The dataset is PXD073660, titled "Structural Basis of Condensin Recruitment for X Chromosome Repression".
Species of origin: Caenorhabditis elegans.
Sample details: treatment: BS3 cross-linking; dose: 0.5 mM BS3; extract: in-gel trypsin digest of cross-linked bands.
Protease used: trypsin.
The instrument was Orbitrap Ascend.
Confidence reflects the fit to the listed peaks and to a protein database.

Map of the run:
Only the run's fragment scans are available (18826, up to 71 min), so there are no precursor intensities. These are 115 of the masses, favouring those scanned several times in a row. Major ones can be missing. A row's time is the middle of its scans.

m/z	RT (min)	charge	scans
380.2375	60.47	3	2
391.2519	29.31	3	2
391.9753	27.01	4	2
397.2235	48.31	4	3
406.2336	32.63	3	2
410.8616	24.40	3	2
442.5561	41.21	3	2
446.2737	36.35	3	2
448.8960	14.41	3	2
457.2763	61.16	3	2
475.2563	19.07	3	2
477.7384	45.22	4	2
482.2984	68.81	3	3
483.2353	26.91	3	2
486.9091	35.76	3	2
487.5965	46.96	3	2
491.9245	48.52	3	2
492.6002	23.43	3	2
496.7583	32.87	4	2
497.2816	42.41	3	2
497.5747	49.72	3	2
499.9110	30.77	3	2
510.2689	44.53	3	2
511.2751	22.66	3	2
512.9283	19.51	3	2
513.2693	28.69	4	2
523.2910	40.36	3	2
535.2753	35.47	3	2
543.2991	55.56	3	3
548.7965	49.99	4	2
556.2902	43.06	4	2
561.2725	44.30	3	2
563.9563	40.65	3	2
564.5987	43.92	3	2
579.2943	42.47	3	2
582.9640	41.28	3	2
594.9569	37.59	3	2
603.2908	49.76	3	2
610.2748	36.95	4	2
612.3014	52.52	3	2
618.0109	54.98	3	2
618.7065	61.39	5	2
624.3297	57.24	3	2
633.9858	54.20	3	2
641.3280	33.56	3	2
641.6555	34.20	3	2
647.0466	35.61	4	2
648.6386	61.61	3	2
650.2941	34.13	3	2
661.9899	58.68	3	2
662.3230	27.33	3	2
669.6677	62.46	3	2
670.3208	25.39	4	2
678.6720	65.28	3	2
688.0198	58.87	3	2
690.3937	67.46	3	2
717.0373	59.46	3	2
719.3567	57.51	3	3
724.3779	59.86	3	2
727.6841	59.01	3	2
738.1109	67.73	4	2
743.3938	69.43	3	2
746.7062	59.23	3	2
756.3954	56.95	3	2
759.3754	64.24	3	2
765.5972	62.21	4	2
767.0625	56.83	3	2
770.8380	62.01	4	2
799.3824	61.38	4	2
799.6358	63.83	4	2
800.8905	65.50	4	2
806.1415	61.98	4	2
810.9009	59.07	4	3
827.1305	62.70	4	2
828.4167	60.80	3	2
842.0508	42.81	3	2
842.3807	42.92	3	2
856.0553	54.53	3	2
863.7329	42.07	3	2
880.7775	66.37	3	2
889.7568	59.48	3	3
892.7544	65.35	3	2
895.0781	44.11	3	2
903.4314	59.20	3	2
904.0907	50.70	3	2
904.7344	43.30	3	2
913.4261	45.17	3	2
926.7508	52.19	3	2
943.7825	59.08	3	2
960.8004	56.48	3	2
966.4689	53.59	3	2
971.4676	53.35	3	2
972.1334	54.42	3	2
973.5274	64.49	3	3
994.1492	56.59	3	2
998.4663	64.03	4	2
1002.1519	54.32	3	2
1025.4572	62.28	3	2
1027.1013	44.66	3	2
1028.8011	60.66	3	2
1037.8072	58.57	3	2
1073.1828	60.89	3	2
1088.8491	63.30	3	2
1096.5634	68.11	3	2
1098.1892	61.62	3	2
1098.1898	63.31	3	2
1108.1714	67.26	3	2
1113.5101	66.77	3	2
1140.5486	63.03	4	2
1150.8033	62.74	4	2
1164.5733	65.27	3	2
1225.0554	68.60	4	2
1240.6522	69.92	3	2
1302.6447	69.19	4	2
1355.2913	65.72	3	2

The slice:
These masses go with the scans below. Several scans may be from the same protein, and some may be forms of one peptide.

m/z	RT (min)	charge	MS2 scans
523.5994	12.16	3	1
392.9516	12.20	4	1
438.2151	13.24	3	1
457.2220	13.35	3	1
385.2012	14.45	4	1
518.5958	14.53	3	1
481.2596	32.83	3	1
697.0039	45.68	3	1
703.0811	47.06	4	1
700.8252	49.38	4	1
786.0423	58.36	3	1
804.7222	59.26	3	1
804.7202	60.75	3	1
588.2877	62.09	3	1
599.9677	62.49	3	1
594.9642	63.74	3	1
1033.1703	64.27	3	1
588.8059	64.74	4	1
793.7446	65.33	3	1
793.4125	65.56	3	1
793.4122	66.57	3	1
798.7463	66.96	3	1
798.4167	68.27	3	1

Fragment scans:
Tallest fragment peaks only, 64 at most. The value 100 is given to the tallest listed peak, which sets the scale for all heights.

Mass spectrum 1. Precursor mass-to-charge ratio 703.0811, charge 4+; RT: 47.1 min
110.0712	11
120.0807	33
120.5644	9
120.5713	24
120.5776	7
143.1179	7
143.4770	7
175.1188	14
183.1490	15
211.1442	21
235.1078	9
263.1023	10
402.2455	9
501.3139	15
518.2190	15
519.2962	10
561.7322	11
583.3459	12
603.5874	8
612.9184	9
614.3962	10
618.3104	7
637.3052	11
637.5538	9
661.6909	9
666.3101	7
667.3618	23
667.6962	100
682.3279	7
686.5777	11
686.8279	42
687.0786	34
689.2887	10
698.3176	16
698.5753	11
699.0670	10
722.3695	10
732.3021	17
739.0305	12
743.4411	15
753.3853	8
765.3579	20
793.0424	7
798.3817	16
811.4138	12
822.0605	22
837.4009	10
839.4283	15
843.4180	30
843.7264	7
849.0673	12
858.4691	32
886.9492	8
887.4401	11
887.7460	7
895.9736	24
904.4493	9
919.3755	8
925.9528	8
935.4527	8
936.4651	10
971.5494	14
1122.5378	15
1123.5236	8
Peptide call: FDNTDKRC[Carbamidomethyl]SPFGM[Oxidation]EHLDEIVVQR
Certainty: 90%
Protein: Mitotic chromosome and X-chromosome-associated protein mix-1 (mix-1, Q09591)
Identified fragments:
110.0712 Imm-H
120.0807 Imm-F
175.1188 y1
235.1078 a2
263.1023 b2
402.2455 y3
501.3139 y4
614.3962 y5
637.5538 y21^4+
666.3101 y22^4+
687.0786 prec-CH4SO^4+
698.5753 prec-H2O^4+
743.4411 y6
811.4138 y14-CH4SO^2+
843.4180 y14^2+
858.4691 y7
971.5494 y8

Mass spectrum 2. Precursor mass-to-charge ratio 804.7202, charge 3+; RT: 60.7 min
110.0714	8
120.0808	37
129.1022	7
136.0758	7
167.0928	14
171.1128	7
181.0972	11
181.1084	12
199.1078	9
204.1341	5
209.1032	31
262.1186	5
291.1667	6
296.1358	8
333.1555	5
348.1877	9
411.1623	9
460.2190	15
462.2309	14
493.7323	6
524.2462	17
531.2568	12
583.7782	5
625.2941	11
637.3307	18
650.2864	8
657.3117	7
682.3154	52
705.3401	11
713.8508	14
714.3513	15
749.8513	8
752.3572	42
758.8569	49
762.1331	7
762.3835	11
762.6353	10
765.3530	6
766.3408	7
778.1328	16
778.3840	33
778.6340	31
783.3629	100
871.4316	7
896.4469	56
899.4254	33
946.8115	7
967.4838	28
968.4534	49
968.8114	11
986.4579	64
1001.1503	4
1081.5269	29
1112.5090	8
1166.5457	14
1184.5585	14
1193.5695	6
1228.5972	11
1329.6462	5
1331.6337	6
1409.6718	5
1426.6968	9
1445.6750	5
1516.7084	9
Peptide call: H[Carbamidomethyl]TDILDFSPTFNAITGYNGSGK
Certainty: 70%
Alternatives: something unlisted (confidence 30%)
Protein: Mitotic chromosome and X-chromosome-associated protein mix-1 (mix-1, Q09591), if the peptide is right
Identified fragments:
110.0714 Imm-H
120.0808 Imm-F
129.1022 y1-H2O
136.0758 Imm-Y
167.0928 a1
171.1128 int(PT-CO)
181.0972 int(PT-H2O)
199.1078 int(PT)
204.1341 y2
262.1186 int(FN)
291.1667 y3
296.1358 b2
333.1555 int(FNA)
348.1877 y4
411.1623 b3
460.2190 int(PTFN)
462.2309 y5
493.7323 b8^2+
524.2462 b4
531.2568 int(PTFNA)
583.7782 b10-H2O^2+
625.2941 y6
637.3307 b5
657.3117 b11-H2O^2+
682.3154 y7
705.3401 y14-NH3^2+
713.8508 y14^2+
714.3513 y14^2+ 13C
749.8513 b13-H2O^2+
752.3572 b6
758.8569 b13^2+
765.3530 y8-H2O
766.3408 y8-NH3
783.3629 y8
871.4316 a7
896.4469 y9
899.4254 b7
967.4838 y10
968.4534 b8-H2O
986.4579 b8
1081.5269 y11
1166.5457 b10-H2O
1184.5585 b10
1228.5972 y12
1329.6462 y13
1331.6337 b11
1409.6718 y14-NH3
1426.6968 y14
1445.6750 b12
1516.7084 b13

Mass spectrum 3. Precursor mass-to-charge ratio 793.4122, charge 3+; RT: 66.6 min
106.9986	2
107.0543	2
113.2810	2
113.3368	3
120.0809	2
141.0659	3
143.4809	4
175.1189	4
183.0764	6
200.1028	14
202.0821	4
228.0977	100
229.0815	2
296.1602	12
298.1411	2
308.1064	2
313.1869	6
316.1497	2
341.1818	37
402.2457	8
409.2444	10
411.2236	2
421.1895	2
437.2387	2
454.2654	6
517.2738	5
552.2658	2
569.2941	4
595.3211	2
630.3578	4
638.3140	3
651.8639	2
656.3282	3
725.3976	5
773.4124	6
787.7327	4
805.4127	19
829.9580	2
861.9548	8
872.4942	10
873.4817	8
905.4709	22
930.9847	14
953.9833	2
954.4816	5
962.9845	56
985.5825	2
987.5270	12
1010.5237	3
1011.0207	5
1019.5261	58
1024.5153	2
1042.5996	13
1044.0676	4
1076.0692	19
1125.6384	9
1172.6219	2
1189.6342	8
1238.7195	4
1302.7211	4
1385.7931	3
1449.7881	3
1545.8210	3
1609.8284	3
Peptide call: [Delta:H(2)C(2)]-SNILDSIC[Carbamidomethyl]FIM[Oxidation]GINKLDNIR
Certainty: 75%
Alternatives: something unlisted (confidence 25%)
Protein: Mitotic chromosome and X-chromosome-associated protein mix-1 (mix-1, Q09591), if the peptide is right
Identified fragments:
120.0809 Imm-F
175.1189 y1
200.1028 a2
228.0977 b2
298.1411 int(LDS-H2O)
308.1064 int(C[Carbamidomethyl]F)
313.1869 a3
316.1497 int(LDS)
341.1818 b3
402.2457 y3
421.1895 int(IC[Carbamidomethyl]F)
437.2387 b4-NH3
454.2654 b4
517.2738 y4
552.2658 b5-NH3
569.2941 b5
595.3211 y10^2+
630.3578 y5
638.3140 b6-H2O
651.8639 y11^2+
656.3282 b6
725.3976 y12^2+
773.4124 y13-CH4SO^2+
787.7327 prec-NH3^3+
805.4127 y13^2+
829.9580 y14-CH4SO^2+
861.9548 y14^2+
872.4942 y7
905.4709 y15^2+
930.9847 y16-CH4SO^2+
953.9833 y16-H2O^2+
954.4816 y16-H2O^2+ 13C
962.9845 y16^2+
985.5825 y8
987.5270 y17-CH4SO^2+
1010.5237 y17-H2O^2+
1011.0207 y17-NH3^2+
1019.5261 y17^2+
1042.5996 y9
1044.0676 y18-CH4SO^2+
1076.0692 y18^2+
1125.6384 y10-CH4SO
1189.6342 y10
1238.7195 y11-CH4SO
1302.7211 y11
1385.7931 y12-CH4SO
1449.7881 y12
1545.8210 y13-CH4SO
1609.8284 y13

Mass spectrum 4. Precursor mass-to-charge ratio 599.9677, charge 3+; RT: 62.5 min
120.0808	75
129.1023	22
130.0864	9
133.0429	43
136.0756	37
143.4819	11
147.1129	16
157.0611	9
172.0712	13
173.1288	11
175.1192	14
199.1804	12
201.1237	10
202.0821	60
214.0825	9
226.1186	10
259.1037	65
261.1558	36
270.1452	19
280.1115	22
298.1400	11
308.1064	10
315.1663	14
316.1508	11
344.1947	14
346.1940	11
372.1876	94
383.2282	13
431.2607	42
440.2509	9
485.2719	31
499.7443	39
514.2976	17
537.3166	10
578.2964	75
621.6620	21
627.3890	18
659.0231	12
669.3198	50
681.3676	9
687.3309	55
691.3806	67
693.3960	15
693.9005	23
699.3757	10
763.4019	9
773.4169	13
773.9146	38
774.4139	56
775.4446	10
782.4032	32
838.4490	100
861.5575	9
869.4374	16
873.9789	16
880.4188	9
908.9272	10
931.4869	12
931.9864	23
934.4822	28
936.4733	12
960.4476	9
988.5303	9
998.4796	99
Peptide call: [Carbamidomethyl]-SNILDSIC[Carbamidomethyl]FIM[Oxidation]GINK
Certainty: 60%
Alternatives: something unlisted (confidence 40%)
Protein: Mitotic chromosome and X-chromosome-associated protein mix-1 (mix-1, Q09591), if the peptide is right
Identified fragments:
120.0808 Imm-F
129.1023 y1-H2O
130.0864 y1-NH3
133.0429 Imm-C(cam)
147.1129 y1
173.1288 int(SI-CO)
201.1237 int(SI)
259.1037 b2
261.1558 y2
280.1115 int(C[Carbamidomethyl]F-CO)
298.1400 int(LDS-H2O)
308.1064 int(C[Carbamidomethyl]F)
316.1508 int(LDS)
344.1947 a3
346.1940 y6^2+
372.1876 b3
431.2607 y4
485.2719 b4
499.7443 y8^2+
514.2976 y5-CH4SO
578.2964 y5
669.3198 b6-H2O
687.3309 b6
691.3806 y6
782.4032 b7-H2O
838.4490 y7
934.4822 y8-CH4SO
960.4476 b8
998.4796 y8

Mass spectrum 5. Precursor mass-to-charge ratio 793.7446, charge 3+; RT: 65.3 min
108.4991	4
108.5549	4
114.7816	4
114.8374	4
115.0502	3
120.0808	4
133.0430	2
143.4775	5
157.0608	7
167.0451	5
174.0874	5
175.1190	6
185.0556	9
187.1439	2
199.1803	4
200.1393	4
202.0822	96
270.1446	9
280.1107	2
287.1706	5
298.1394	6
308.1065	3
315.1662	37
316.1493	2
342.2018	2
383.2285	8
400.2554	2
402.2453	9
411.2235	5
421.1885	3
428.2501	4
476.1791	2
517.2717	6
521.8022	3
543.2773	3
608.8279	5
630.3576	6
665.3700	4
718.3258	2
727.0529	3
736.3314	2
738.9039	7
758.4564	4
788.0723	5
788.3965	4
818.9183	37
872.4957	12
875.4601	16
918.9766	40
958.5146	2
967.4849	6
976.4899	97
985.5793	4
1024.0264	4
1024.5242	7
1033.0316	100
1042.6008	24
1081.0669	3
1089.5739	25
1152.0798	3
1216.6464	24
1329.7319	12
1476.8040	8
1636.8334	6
Peptide call: unassigned

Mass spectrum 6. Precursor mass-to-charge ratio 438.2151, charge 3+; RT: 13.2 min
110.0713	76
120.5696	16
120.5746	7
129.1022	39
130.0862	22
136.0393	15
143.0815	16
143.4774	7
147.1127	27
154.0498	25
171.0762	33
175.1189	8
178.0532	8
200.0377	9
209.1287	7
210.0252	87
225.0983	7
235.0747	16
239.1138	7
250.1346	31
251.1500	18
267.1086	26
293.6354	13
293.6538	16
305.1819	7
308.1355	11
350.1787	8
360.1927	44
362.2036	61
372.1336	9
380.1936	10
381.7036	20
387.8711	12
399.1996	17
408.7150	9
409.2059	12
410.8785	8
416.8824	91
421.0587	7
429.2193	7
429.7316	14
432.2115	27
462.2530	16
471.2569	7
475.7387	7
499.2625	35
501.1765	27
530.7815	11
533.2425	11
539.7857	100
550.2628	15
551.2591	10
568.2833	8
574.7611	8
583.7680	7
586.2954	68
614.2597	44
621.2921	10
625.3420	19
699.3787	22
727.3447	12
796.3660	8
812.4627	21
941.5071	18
Peptide call: SM[Oxidation]HELISHGGTK
Certainty: 99%
Protein: Mitotic chromosome and X-chromosome-associated protein mix-1 (mix-1, Q09591)
Identified fragments:
110.0713 Imm-H
129.1022 y1-H2O
130.0862 y1-NH3
147.1127 y1
171.0762 b2-CH4SO
225.0983 int(SH)
235.0747 b2
239.1138 int(HE-CO)
250.1346 y5^2+
267.1086 int(HE)
293.6538 y6^2+
305.1819 y3
308.1355 b3-CH4SO
360.1927 y10^3+
362.2036 y4
372.1336 b3
380.1936 int(HEL)
409.2059 y11^3+
416.8824 prec-CH4SO^3+
432.2115 prec-H2O^3+
462.2530 y9-H2O^2+
471.2569 y9^2+
499.2625 y5
501.1765 b4
530.7815 y10-H2O^2+
533.2425 b10^2+
539.7857 y10^2+
550.2628 b5-CH4SO
568.2833 y6-H2O
574.7611 b11-H2O^2+
583.7680 b11^2+
586.2954 y6
614.2597 b5
699.3787 y7
727.3447 b6
796.3660 b7-H2O
812.4627 y8
941.5071 y9

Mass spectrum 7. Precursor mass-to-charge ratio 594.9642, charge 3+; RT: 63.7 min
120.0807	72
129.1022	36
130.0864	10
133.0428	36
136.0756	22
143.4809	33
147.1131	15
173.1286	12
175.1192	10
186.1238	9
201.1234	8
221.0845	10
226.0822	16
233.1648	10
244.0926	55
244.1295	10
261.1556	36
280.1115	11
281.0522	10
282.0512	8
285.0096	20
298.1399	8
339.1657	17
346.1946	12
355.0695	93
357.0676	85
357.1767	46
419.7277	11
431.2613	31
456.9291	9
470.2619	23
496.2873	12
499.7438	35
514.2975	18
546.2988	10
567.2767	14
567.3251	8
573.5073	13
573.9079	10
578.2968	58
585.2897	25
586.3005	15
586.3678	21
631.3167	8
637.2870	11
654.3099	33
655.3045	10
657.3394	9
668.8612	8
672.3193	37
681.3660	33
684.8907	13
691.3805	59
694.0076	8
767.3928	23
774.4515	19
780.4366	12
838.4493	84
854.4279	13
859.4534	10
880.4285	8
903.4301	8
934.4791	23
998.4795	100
Peptide call: [Acetyl]-SNILDSIC[Carbamidomethyl]FIM[Oxidation]GINK
Certainty: 80%
Alternatives: something unlisted (confidence 20%)
Protein: Mitotic chromosome and X-chromosome-associated protein mix-1 (mix-1, Q09591), if the peptide is right
Identified fragments:
120.0807 Imm-F
129.1022 y1-H2O
130.0864 y1-NH3
133.0428 Imm-C(cam)
147.1131 y1
173.1286 int(SI-CO)
201.1234 int(SI)
226.0822 b2-H2O
244.0926 b2
244.1295 y2-NH3
261.1556 y2
339.1657 b3-H2O
346.1946 y6^2+
357.1767 b3
419.7277 y7^2+
431.2613 y4
470.2619 b4
499.7438 y8^2+
514.2975 y5-CH4SO
567.2767 b5-H2O
578.2968 y5
585.2897 b5
654.3099 b6-H2O
672.3193 b6
691.3805 y6
767.3928 b7-H2O
774.4515 y7-CH4SO
838.4493 y7
934.4791 y8-CH4SO
998.4795 y8

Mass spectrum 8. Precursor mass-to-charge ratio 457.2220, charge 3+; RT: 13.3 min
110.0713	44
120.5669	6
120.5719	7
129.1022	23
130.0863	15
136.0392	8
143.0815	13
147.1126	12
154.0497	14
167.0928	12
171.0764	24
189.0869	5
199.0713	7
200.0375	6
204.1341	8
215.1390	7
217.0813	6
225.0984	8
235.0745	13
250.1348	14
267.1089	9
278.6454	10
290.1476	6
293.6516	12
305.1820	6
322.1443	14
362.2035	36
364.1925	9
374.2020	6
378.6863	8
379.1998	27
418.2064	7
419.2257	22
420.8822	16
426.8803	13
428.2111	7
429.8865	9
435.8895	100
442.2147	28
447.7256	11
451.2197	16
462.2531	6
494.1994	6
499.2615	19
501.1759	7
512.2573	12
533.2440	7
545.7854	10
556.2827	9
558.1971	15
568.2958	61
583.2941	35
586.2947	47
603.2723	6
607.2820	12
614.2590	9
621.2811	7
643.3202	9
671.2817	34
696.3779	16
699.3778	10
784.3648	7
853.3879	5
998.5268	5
Relative to scan 6, this peptide measures about 57.02 Da heavier. Recurring here: that scan's y1, y3, y4, y5, y5^2+, y6, y6^2+ and y7. Moved by the same mass, divided by the ion's charge: scan 6's b4 to 558.1971, b5 to 671.2817, b6 to 784.3648, y9 to 998.5268, y10^2+ to 568.2958.
Peptide call: SM[Oxidation]HE[Carbamidomethyl]LISHGGTK
Certainty: 55%
Alternatives: SM[Oxidation]H[Carbamidomethyl]ELISHGGTK (confidence 20%); something unlisted (confidence 25%)
Positional isomers that this scan does not fully resolve.
Protein: Mitotic chromosome and X-chromosome-associated protein mix-1 (mix-1, Q09591), if the peptide is right
Identified fragments (best match):
110.0713 Imm-H
129.1022 y1-H2O
130.0863 y1-NH3
147.1126 y1
171.0764 b2-CH4SO
235.0745 b2
250.1348 y5^2+
293.6516 y6^2+
305.1820 y3
362.2035 y4
379.1998 y10^3+
428.2111 y11^3+
435.8895 prec-CH4SO^3+
451.2197 prec-H2O^3+
494.1994 b4-CH4SO
499.2615 y5
533.2440 b9^2+
558.1971 b4
568.2958 y10^2+
586.2947 y6
603.2723 b11-H2O^2+
607.2820 b5-CH4SO
671.2817 b5
699.3778 y7
784.3648 b6
853.3879 b7-H2O
998.5268 y9

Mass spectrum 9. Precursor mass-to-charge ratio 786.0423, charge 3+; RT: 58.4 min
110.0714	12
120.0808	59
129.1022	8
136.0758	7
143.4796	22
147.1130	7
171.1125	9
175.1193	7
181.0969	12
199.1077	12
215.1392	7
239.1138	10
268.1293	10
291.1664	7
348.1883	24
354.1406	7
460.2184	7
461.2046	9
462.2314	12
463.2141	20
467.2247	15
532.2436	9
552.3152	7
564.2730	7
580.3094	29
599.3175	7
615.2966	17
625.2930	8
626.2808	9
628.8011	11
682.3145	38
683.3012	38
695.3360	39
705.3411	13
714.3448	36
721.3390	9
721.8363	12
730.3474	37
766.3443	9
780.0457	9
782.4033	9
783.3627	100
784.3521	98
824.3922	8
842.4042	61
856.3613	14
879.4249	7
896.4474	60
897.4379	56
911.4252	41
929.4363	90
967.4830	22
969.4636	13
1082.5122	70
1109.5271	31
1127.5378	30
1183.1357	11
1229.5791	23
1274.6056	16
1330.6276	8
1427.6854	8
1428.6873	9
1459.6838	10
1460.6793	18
Peptide call: HTDILDFSPTFN[Deamidated]AITGYNGSGK
Certainty: 50%
Alternatives: HTDILDFSPTFNAITGYN[Deamidated]GSGK (confidence 50%)
Positional isomers that this scan does not fully resolve.
Protein: Mitotic chromosome and X-chromosome-associated protein mix-1 (mix-1, Q09591)
Identified fragments (best match):
110.0714 Imm-H
120.0808 Imm-F
129.1022 y1-H2O
136.0758 Imm-Y
147.1130 y1
171.1125 int(PT-CO)
181.0969 int(PT-H2O)
199.1077 int(PT)
215.1392 int(IT)
239.1138 b2
291.1664 y3
348.1883 y4
354.1406 b3
461.2046 int(PTFN[Deamidated])
462.2314 y5
467.2247 b4
532.2436 int(PTFN[Deamidated]A)
552.3152 a5
564.2730 b10^2+
580.3094 b5
615.2966 y12^2+
625.2930 y6
628.8011 b11-H2O^2+
682.3145 y7
695.3360 b6
705.3411 y14-H2O^2+
714.3448 y14^2+
721.8363 b13-H2O^2+
766.3443 y8-NH3
783.3627 y8
824.3922 b7-H2O
842.4042 b7
879.4249 y9-NH3
896.4474 y9
911.4252 b8-H2O
929.4363 b8
967.4830 y10
1082.5122 y11
1109.5271 b10-H2O
1127.5378 b10
1229.5791 y12
1274.6056 b11
1330.6276 y13
1427.6854 y14
1428.6873 y14 13C
1460.6793 b13

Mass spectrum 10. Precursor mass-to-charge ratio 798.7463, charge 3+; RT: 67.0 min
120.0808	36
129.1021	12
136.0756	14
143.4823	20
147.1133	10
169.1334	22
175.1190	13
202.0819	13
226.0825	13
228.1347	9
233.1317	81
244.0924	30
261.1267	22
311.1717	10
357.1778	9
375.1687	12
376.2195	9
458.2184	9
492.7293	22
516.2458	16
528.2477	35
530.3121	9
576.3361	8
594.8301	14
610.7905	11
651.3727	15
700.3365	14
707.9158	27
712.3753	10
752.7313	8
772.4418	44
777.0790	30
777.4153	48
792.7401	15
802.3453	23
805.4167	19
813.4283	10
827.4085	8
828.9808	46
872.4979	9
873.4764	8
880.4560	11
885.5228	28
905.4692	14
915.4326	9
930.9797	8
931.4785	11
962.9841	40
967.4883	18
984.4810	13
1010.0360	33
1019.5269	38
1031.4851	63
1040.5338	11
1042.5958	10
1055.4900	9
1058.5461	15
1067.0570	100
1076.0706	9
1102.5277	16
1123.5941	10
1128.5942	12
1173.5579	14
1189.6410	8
Peptide call: [Acetyl]-SNILDSIC[Carbamidomethyl]FIM[Oxidation]GINKLDNIR
Certainty: 35%
Alternatives: something unlisted (confidence 65%)
Protein: Mitotic chromosome and X-chromosome-associated protein mix-1 (mix-1, Q09591), if the peptide is right
Identified fragments:
120.0808 Imm-F
175.1190 y1
226.0825 b2-H2O
244.0924 b2
357.1778 b3
777.4153 prec-CH4SO^3+
792.7401 prec-H2O^3+
805.4167 y13^2+
872.4979 y7
873.4764 y15-CH4SO^2+
905.4692 y15^2+
930.9797 y16-CH4SO^2+
931.4785 y16-CH4SO^2+ 13C
962.9841 y16^2+
1019.5269 y17^2+
1042.5958 y9
1067.0570 y18-H2O^2+
1076.0706 y18^2+
1189.6410 y10

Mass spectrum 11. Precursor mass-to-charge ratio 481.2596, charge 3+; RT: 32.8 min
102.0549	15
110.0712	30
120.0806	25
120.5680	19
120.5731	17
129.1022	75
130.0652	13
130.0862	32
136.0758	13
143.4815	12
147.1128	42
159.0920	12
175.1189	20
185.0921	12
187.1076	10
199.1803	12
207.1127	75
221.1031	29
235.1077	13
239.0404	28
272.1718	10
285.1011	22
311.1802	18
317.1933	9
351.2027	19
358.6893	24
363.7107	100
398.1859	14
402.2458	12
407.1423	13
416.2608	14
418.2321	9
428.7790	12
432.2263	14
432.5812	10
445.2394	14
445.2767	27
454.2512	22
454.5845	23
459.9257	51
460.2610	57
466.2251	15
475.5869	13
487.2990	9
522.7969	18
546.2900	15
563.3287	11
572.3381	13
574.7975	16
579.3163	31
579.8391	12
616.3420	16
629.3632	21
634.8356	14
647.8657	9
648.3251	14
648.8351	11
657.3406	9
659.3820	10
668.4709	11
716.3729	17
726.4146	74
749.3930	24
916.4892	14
Peptide call: M[Oxidation]HIKSIHLDGFK
Certainty: 99%
Protein: Mitotic chromosome and X-chromosome-associated protein mix-1 (mix-1, Q09591)
Identified fragments:
110.0712 Imm-H
120.0806 Imm-F
129.1022 y1-H2O
130.0862 y1-NH3
147.1128 y1
221.1031 b2-CH4SO
285.1011 b2
351.2027 y3
358.6893 y6^2+
398.1859 b3
432.2263 b7^2+
459.9257 prec-CH4SO^3+
460.2610 prec-CH4SO^3+ 13C
466.2251 y4
475.5869 prec-NH3^3+
522.7969 y9^2+
546.2900 b9^2+
574.7975 b10^2+
579.3163 y5
647.8657 y11^2+
648.3251 b11^2+
716.3729 y6
916.4892 y8

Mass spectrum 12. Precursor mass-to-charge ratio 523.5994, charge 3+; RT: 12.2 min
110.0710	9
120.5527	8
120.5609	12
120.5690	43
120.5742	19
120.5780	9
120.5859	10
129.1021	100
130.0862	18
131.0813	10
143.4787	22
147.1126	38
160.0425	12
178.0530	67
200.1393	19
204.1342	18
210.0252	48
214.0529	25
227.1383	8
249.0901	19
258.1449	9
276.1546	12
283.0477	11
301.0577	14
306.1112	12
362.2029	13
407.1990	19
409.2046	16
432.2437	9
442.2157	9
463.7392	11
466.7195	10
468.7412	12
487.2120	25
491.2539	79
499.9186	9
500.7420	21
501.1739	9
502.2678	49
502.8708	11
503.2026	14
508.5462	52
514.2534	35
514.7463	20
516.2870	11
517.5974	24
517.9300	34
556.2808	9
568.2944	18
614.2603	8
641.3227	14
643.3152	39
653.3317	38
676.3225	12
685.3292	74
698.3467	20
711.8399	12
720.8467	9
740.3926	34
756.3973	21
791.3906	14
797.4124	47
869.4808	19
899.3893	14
Relative to scan 6, the neutral mass is about 256.15 Da heavier. Recurring here: that scan's y1 and y4. Moved by the same mass, divided by the ion's charge: scan 6's b11^2+ to 711.8399 (b13^2+ here).
Peptide call: AKSM[Oxidation]HELISH[Carbamidomethyl]GGTK
Certainty: 75%
Alternatives: something unlisted (confidence 25%)
Protein: Mitotic chromosome and X-chromosome-associated protein mix-1 (mix-1, Q09591), if the peptide is right
Identified fragments:
110.0710 Imm-H
129.1021 y1-H2O
130.0862 y1-NH3
147.1126 y1
200.1393 b2
362.2029 y4
407.1990 b7^2+
463.7392 b8^2+
491.2539 y9-NH3^2+
499.9186 y13^3+
501.1739 int(SM[Oxidation]HE)
502.2678 prec-CH4SO^3+
517.5974 prec-H2O^3+
517.9300 prec-H2O^3+ 13C
556.2808 y5
568.2944 y10^2+
643.3152 y6
653.3317 y12-CH4SO^2+
676.3225 y12-H2O^2+
685.3292 y12^2+
711.8399 b13^2+
756.3973 y7
869.4808 y8

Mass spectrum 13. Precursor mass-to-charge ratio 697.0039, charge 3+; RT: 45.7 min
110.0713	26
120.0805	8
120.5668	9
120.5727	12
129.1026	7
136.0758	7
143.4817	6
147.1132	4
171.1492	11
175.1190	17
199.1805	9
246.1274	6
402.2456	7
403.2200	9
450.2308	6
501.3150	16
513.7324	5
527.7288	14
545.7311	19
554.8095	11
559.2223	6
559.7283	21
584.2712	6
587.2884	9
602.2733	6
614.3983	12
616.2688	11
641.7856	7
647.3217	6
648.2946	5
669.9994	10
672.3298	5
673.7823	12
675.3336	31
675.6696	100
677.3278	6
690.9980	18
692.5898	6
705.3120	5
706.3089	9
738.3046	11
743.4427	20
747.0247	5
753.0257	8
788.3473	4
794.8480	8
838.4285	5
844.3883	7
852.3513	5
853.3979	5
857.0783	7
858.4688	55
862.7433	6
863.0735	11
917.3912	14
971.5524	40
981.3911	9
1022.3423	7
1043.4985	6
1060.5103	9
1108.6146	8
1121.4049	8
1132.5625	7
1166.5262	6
Relative to scan 1, this peptide measures about 720.31 Da lighter. The peaks in common include scan 1's y1, y3, y4, y5, y6, y7 and y8.
Peptide call: RC[Carbamidomethyl]SPFGM[Oxidation]EHLDEIVVQR
Certainty: 99%
Protein: Mitotic chromosome and X-chromosome-associated protein mix-1 (mix-1, Q09591)
Identified fragments:
110.0713 Imm-H
120.0805 Imm-F
175.1190 y1
402.2456 y3
501.3150 y4
554.8095 y9^2+
559.7283 b9^2+
614.3983 y5
616.2688 b10^2+
648.2946 b5
673.7823 b11^2+
675.6696 prec-CH4SO^3+
690.9980 prec-H2O^3+
705.3120 b6
738.3046 b12^2+
743.4427 y6
788.3473 b7-CH4SO
794.8480 b13^2+
844.3883 b14^2+
852.3513 b7
858.4688 y7
917.3912 b8-CH4SO
971.5524 y8
981.3911 b8
1108.6146 y9

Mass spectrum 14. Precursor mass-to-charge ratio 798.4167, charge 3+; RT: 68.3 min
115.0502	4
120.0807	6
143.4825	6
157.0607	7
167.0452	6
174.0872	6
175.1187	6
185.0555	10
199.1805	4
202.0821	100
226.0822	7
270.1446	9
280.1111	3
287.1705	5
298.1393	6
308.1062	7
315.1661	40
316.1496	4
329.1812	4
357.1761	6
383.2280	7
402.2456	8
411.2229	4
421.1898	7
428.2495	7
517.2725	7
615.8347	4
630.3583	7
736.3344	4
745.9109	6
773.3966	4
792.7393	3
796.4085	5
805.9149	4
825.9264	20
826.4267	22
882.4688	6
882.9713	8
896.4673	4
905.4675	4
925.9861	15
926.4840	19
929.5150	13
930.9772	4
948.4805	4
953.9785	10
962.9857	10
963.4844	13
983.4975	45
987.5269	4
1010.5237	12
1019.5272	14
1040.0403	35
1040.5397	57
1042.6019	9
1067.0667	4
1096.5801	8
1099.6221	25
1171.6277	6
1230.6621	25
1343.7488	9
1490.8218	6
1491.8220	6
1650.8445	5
Peptide call: SNILDSIC[Carbamidomethyl]FIMGINK[Carbamidomethyl]LDNIR
Certainty: 75%
Alternatives: something unlisted (confidence 25%)
Protein: Mitotic chromosome and X-chromosome-associated protein mix-1 (mix-1, Q09591), if the peptide is right
Identified fragments:
120.0807 Imm-F
174.0872 a2
175.1187 y1
185.0555 b2-NH3
202.0821 b2
280.1111 int(C[Carbamidomethyl]F-CO)
287.1705 a3
298.1393 b3-NH3
308.1062 int(C[Carbamidomethyl]F)
315.1661 b3
316.1496 int(LDS)
402.2456 y3
411.2229 b4-NH3
421.1898 int(IC[Carbamidomethyl]F)
428.2495 b4
517.2725 y4
615.8347 y10^2+
630.3583 y5
745.9109 y12^2+
792.7393 prec-NH3^3+
825.9264 y13^2+
826.4267 y13^2+ 13C
882.4688 y14^2+
882.9713 y14^2+ 13C
925.9861 y15^2+
926.4840 y15^2+ 13C
929.5150 y7
983.4975 y16^2+
1040.0403 y17^2+
1040.5397 y17^2+ 13C
1042.6019 y8
1096.5801 y18^2+
1099.6221 y9
1230.6621 y10
1343.7488 y11
1490.8218 y12
1491.8220 y12 13C
1650.8445 y13

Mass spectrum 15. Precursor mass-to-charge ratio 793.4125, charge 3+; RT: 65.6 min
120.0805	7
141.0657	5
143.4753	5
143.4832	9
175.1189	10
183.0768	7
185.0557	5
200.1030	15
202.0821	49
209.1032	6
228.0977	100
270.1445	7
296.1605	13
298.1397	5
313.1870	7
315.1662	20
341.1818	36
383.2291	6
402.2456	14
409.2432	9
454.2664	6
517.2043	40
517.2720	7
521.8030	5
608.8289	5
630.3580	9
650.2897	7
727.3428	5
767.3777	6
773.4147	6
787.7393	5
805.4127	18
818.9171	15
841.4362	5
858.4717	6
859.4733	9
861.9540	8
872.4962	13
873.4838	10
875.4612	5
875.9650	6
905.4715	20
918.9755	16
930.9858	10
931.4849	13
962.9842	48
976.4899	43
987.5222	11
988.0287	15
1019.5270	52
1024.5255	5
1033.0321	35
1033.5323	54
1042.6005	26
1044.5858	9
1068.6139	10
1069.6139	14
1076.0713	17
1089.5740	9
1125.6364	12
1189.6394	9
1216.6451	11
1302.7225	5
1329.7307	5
Peptide call: [Delta:H(2)C(2)]-SNILDSIC[Carbamidomethyl]FIM[Oxidation]GINKLDNIR
Certainty: 70%
Alternatives: something unlisted (confidence 30%)
Protein: Mitotic chromosome and X-chromosome-associated protein mix-1 (mix-1, Q09591), if the peptide is right
Identified fragments:
120.0805 Imm-F
175.1189 y1
200.1030 a2
228.0977 b2
313.1870 a3
341.1818 b3
402.2456 y3
454.2664 b4
517.2720 y4
521.8030 y9^2+
630.3580 y5
773.4147 y13-CH4SO^2+
787.7393 prec-NH3^3+
805.4127 y13^2+
861.9540 y14^2+
872.4962 y7
905.4715 y15^2+
930.9858 y16-CH4SO^2+
931.4849 b16^2+
962.9842 y16^2+
987.5222 y17-CH4SO^2+
988.0287 y17-CH4SO^2+ 13C
1019.5270 y17^2+
1042.6005 y9
1076.0713 y18^2+
1125.6364 y10-CH4SO
1189.6394 y10
1302.7225 y11

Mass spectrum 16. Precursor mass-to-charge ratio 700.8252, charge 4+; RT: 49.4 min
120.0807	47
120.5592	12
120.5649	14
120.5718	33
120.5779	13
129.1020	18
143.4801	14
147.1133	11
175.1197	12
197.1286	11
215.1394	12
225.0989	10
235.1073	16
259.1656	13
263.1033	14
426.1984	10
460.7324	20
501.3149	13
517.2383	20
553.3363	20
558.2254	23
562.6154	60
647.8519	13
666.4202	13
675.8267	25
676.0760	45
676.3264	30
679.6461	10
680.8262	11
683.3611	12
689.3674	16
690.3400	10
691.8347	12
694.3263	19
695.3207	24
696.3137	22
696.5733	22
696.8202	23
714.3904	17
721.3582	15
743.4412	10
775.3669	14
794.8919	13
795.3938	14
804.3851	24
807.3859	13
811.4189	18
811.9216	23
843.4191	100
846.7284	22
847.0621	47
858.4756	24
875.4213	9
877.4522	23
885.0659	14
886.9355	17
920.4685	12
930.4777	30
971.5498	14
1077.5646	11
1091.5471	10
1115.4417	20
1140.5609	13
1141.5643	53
Against scan 1, the neutral mass is about 9.02 Da lighter. The peaks in common include scan 1's b2, y1, y4, y6, y7, y8 and y14^2+.
Peptide call: FDNTDKRC[Trioxidation]SPFGM[Oxidation]EHLDEIVVQR
Certainty: 75%
Alternatives: something unlisted (confidence 25%)
Protein: Mitotic chromosome and X-chromosome-associated protein mix-1 (mix-1, Q09591), if the peptide is right
Identified fragments:
120.0807 Imm-F
175.1197 y1
235.1073 a2
263.1033 b2
501.3149 y4
558.2254 b9^2+
562.6154 y14^3+
696.3137 prec-H2O^4+
721.3582 y12^2+
743.4412 y6
794.8919 y13^2+
795.3938 y13^2+ 13C
811.4189 y14-CH4SO^2+
811.9216 y14-CH4SO^2+ 13C
843.4191 y14^2+
846.7284 y21^3+
847.0621 y21^3+ 13C
858.4756 y7
885.0659 y22^3+
886.9355 y15^2+
971.5498 y8
1115.4417 b9

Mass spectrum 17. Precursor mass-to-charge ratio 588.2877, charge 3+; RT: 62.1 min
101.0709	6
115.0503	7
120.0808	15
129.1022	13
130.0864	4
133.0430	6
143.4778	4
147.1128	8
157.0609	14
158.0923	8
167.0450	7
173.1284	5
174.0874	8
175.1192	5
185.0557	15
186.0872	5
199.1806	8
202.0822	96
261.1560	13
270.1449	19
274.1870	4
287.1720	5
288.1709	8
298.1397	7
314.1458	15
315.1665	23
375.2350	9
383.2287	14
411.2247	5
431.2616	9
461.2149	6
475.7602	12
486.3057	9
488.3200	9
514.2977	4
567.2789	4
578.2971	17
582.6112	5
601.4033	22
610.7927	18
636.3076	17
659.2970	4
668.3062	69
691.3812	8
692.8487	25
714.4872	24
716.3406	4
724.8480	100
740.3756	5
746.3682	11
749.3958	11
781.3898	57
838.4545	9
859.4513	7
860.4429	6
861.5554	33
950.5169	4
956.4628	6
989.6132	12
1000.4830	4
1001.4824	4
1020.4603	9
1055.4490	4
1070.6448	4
Peptide call: unknown

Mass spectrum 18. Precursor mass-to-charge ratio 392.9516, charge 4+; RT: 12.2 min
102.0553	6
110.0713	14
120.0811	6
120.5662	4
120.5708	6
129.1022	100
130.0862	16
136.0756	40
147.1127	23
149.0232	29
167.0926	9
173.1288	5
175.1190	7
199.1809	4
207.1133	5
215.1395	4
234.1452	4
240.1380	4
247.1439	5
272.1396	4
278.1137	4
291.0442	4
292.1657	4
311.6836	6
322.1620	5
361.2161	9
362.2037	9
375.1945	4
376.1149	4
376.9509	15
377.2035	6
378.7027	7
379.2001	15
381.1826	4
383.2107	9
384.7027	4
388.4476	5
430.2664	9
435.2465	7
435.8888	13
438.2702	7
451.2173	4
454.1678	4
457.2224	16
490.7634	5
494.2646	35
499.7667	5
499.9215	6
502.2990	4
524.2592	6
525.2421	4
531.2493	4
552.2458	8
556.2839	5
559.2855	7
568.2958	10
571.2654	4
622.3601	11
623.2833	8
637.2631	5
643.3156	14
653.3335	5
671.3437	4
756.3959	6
Peptide call: AKSM[Oxidation]HELISH[Carbamidomethyl]GGTK
Certainty: 75%
Alternatives: something unlisted (confidence 25%)
Protein: Mitotic chromosome and X-chromosome-associated protein mix-1 (mix-1, Q09591), if the peptide is right
Identified fragments:
102.0553 Imm-E
110.0713 Imm-H
129.1022 y1-H2O
130.0862 y1-NH3
147.1127 y1
322.1620 y6^2+
362.2037 y4
375.1945 y13^4+
376.9509 prec-CH4SO^4+
377.2035 prec-CH4SO^4+ 13C
378.7027 y7^2+
379.2001 y10^3+
388.4476 prec-H2O^4+
435.2465 y8^2+
457.2224 y12^3+
490.7634 y9-H2O^2+
499.7667 y9^2+
499.9215 y13^3+
556.2839 y5
559.2855 y10-H2O^2+
568.2958 y10^2+
571.2654 b5
643.3156 y6
756.3959 y7

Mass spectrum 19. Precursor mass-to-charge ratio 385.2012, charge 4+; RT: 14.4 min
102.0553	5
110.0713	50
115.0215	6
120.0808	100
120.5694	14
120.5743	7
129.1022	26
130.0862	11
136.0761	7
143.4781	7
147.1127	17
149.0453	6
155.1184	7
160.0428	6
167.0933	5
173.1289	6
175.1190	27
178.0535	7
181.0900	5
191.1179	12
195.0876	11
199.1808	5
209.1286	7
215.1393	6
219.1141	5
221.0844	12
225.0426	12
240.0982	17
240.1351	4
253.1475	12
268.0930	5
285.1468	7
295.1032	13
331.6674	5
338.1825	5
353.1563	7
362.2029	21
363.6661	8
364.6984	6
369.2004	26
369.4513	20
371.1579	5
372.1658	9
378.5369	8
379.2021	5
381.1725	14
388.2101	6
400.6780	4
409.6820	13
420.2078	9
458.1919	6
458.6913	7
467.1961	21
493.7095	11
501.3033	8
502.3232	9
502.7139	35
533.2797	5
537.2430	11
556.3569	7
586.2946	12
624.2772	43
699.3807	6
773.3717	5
Peptide call: [Delta:H(2)C(2)]-AKSM[Oxidation]HELISHGGTK
Certainty: 30%
Alternatives: something unlisted (confidence 70%)
Protein: Mitotic chromosome and X-chromosome-associated protein mix-1 (mix-1, Q09591), if the peptide is right
Identified fragments:
102.0553 Imm-E
110.0713 Imm-H
129.1022 y1-H2O
130.0862 y1-NH3
147.1127 y1
167.0933 y5^3+
209.1286 b2-NH3
362.2029 y4
363.6661 b6^2+
369.2004 prec-CH4SO^4+
369.4513 prec-CH4SO^4+ 13C
420.2078 b7^2+
533.2797 b5-CH4SO
586.2946 y6
699.3807 y7

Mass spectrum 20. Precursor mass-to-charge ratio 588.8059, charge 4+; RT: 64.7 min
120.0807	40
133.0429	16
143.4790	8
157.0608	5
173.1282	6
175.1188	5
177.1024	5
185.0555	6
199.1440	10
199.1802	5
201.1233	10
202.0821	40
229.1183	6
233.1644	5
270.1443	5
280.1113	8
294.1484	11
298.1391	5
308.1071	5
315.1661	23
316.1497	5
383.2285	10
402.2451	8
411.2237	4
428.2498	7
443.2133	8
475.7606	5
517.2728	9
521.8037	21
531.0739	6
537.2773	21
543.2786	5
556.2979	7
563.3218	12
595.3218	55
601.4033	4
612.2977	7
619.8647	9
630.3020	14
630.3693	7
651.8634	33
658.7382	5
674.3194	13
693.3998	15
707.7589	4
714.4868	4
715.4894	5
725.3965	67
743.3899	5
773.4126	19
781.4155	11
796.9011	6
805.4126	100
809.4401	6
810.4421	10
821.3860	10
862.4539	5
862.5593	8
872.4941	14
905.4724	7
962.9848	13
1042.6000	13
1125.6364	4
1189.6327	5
Peptide call: SNILDSIC[Carbamidomethyl]FIM[Oxidation]GINKLDNIR
Certainty: 99%
Protein: Mitotic chromosome and X-chromosome-associated protein mix-1 (mix-1, Q09591)
Identified fragments:
120.0807 Imm-F
133.0429 Imm-C(cam)
173.1282 int(SI-CO)
175.1188 y1
185.0555 b2-NH3
201.1233 int(SI)
202.0821 b2
229.1183 int(LD)
280.1113 int(C[Carbamidomethyl]F-CO)
298.1391 b3-NH3
308.1071 int(C[Carbamidomethyl]F)
315.1661 b3
316.1497 int(LDS)
402.2451 y3
411.2237 b4-NH3
428.2498 b4
517.2728 y4
521.8037 y9^2+
537.2773 y13^3+
543.2786 b5
563.3218 y10-CH4SO^2+
595.3218 y10^2+
612.2977 b6-H2O
619.8647 y11-CH4SO^2+
651.8634 y11^2+
693.3998 y12-CH4SO^2+
725.3965 y12^2+
743.3899 b7
773.4126 y13-CH4SO^2+
796.9011 y13-NH3^2+
805.4126 y13^2+
872.4941 y7
905.4724 y15^2+
962.9848 y16^2+
1042.6000 y9
1125.6364 y10-CH4SO
1189.6327 y10

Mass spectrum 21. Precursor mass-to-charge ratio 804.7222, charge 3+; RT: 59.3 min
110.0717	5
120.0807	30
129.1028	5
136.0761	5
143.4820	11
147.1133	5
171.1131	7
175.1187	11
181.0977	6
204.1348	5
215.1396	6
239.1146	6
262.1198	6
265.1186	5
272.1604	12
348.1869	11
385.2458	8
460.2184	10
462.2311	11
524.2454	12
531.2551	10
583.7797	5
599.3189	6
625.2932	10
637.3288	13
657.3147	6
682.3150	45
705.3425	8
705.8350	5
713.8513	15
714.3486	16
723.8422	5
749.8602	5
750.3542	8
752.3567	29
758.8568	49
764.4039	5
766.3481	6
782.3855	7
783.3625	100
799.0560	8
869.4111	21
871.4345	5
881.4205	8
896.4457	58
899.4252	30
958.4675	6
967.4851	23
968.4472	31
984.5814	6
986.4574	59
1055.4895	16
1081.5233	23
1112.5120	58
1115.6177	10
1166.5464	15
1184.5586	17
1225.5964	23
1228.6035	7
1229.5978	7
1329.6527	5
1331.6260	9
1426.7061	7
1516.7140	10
Peptide call: HTD[Carbamidomethyl]ILDFSPTFNAITGYNGSGK
Certainty: 60%
Alternatives: H[Carbamidomethyl]TDILDFSPTFNAITGYNGSGK (confidence 10%); something unlisted (confidence 30%)
Positional isomers that this scan does not fully resolve.
Protein: Mitotic chromosome and X-chromosome-associated protein mix-1 (mix-1, Q09591), if the peptide is right
Identified fragments (best match):
110.0717 Imm-H
120.0807 Imm-F
129.1028 y1-H2O
136.0761 Imm-Y
147.1133 y1
204.1348 y2
215.1396 int(IT)
239.1146 b2
262.1198 int(FN)
272.1604 int(ITG)
348.1869 y4
460.2184 int(PTFN)
462.2311 y5
524.2454 b4
531.2551 int(PTFNA)
583.7797 b10-H2O^2+
625.2932 y6
637.3288 b5
657.3147 b11-H2O^2+
682.3150 y7
705.3425 y14-NH3^2+
713.8513 y14^2+
714.3486 y14^2+ 13C
752.3567 b6
758.8568 b13^2+
783.3625 y8
871.4345 a7
881.4205 b7-H2O
896.4457 y9
899.4252 b7
958.4675 a8
967.4851 y10
968.4472 b8-H2O
986.4574 b8
1081.5233 y11
1166.5464 b10-H2O
1184.5586 b10
1228.6035 y12
1229.5978 y12 13C
1329.6527 y13
1331.6260 b11
1426.7061 y14
1516.7140 b13

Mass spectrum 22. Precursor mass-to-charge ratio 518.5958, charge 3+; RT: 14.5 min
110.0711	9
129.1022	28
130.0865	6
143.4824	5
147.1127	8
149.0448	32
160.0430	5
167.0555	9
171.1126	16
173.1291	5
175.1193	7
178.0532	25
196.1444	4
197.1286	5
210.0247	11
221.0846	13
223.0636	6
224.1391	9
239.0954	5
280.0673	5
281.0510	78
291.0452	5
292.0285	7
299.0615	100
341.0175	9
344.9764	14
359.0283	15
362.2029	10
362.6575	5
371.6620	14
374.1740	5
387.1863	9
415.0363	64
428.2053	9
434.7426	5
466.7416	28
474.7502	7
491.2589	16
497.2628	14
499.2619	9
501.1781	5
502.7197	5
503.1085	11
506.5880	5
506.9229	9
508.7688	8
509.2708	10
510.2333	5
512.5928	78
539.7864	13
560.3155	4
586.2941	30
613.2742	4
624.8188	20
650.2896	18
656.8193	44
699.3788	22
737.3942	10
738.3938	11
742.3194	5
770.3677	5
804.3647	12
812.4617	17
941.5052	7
Compared with scan 6, the neutral mass is about 241.14 Da heavier. Recurring here: scan 6's y1, y4, y5, y6, y7, y8, y9 and y10^2+. Shifted by that mass: scan 6's b3 to 613.2742 (b5 here), b4 to 742.3194 (b6 here).
Peptide call: [Acetyl]-AKSM[Oxidation]HELISHGGTK
Certainty: 80%
Alternatives: something unlisted (confidence 20%)
Protein: Mitotic chromosome and X-chromosome-associated protein mix-1 (mix-1, Q09591), if the peptide is right
Identified fragments:
110.0711 Imm-H
129.1022 y1-H2O
130.0865 y1-NH3
147.1127 y1
224.1391 b2-H2O
362.2029 y4
362.6575 b6-H2O^2+
371.6620 b6^2+
428.2053 b7^2+
497.2628 prec-CH4SO^3+
499.2619 y5
501.1781 int(SM[Oxidation]HE)
512.5928 prec-H2O^3+
539.7864 y10^2+
586.2941 y6
613.2742 b5
624.8188 y12-CH4SO^2+
656.8193 y12^2+
699.3788 y7
742.3194 b6
812.4617 y8
941.5052 y9

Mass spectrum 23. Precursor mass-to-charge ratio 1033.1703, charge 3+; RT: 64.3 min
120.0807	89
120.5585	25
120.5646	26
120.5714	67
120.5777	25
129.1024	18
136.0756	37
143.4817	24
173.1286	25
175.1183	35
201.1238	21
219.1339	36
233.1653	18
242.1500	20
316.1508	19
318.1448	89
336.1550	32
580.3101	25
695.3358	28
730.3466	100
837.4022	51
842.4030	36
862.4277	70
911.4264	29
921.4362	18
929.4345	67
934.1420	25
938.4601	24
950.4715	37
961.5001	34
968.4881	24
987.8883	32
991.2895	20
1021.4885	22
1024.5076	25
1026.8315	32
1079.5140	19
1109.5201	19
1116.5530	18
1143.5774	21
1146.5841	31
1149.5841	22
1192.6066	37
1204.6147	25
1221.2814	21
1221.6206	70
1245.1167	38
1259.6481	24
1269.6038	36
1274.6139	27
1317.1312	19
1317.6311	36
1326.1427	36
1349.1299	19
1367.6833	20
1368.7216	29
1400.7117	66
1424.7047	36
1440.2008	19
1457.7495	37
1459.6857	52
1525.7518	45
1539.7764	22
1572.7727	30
Peptide call: HTDILDFSPTFNAITGYNGSGKSNILDSI
Certainty: 90%
Protein: Mitotic chromosome and X-chromosome-associated protein mix-1 (mix-1, Q09591)
Identified fragments:
120.0807 Imm-F
136.0756 Imm-Y
201.1238 y2-H2O
219.1339 y2
316.1508 y3-H2O
580.3101 b5
695.3358 b6
730.3466 b13^2+
842.4030 b7
911.4264 b8-H2O
929.4345 b8
938.4601 b17-H2O^2+
1109.5201 b10-H2O
1204.6147 y12
1269.6038 b24^2+
1274.6139 b11
1317.1312 b25-H2O^2+
1317.6311 b25-NH3^2+
1326.1427 b25^2+
1367.6833 y13
1424.7047 y14
1440.2008 b27^2+
1459.6857 b13
1525.7518 y15
1572.7727 b14

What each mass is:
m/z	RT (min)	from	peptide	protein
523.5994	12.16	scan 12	AKSM[Oxidation]HELISH[Carbamidomethyl]GGTK (uncertain)	mix-1, if the peptide is right
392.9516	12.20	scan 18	AKSM[Oxidation]HELISH[Carbamidomethyl]GGTK (uncertain)	mix-1, if the peptide is right
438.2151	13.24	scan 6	SM[Oxidation]HELISHGGTK	mix-1
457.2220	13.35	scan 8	SM[Oxidation]HE[Carbamidomethyl]LISHGGTK (uncertain)	mix-1, if the peptide is right
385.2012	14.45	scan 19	[Delta:H(2)C(2)]-AKSM[Oxidation]HELISHGGTK (only a guess)	mix-1, if the peptide is right
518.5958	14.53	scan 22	[Acetyl]-AKSM[Oxidation]HELISHGGTK (uncertain)	mix-1, if the peptide is right
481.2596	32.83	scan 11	M[Oxidation]HIKSIHLDGFK	mix-1
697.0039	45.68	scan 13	RC[Carbamidomethyl]SPFGM[Oxidation]EHLDEIVVQR	mix-1
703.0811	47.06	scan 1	FDNTDKRC[Carbamidomethyl]SPFGM[Oxidation]EHLDEIVVQR	mix-1
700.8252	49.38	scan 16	FDNTDKRC[Trioxidation]SPFGM[Oxidation]EHLDEIVVQR (uncertain)	mix-1, if the peptide is right
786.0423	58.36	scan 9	HTDILDFSPTFN[Deamidated]AITGYNGSGK (site uncertain)	mix-1
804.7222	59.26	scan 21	HTD[Carbamidomethyl]ILDFSPTFNAITGYNGSGK (uncertain)	mix-1, if the peptide is right
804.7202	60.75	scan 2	H[Carbamidomethyl]TDILDFSPTFNAITGYNGSGK (uncertain)	mix-1, if the peptide is right
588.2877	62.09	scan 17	unassigned	-
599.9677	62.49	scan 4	[Carbamidomethyl]-SNILDSIC[Carbamidomethyl]FIM[Oxidation]GINK (uncertain)	mix-1, if the peptide is right
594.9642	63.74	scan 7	[Acetyl]-SNILDSIC[Carbamidomethyl]FIM[Oxidation]GINK (uncertain)	mix-1, if the peptide is right
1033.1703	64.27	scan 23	HTDILDFSPTFNAITGYNGSGKSNILDSI	mix-1
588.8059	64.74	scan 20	SNILDSIC[Carbamidomethyl]FIM[Oxidation]GINKLDNIR	mix-1
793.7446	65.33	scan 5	unassigned	-
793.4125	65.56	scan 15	[Delta:H(2)C(2)]-SNILDSIC[Carbamidomethyl]FIM[Oxidation]GINKLDNIR (uncertain)	mix-1, if the peptide is right
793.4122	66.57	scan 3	[Delta:H(2)C(2)]-SNILDSIC[Carbamidomethyl]FIM[Oxidation]GINKLDNIR (uncertain)	mix-1, if the peptide is right
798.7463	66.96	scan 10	[Acetyl]-SNILDSIC[Carbamidomethyl]FIM[Oxidation]GINKLDNIR (only a guess)	mix-1, if the peptide is right
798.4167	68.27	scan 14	SNILDSIC[Carbamidomethyl]FIMGINK[Carbamidomethyl]LDNIR (uncertain)	mix-1, if the peptide is right

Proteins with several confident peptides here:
- Scans 1, 6, 9, 11, 13, 20 and 23: 7 peptides of Mitotic chromosome and X-chromosome-associated protein mix-1 (mix-1, Q09591). These scans cover residues 1-12, 17-58, 61-72 and 79-101 of its 1244 residues. Scans 2, 3, 4, 7, 8, 10, 12, 14, 15, 16, 18, 19, 21 and 22 may belong here too.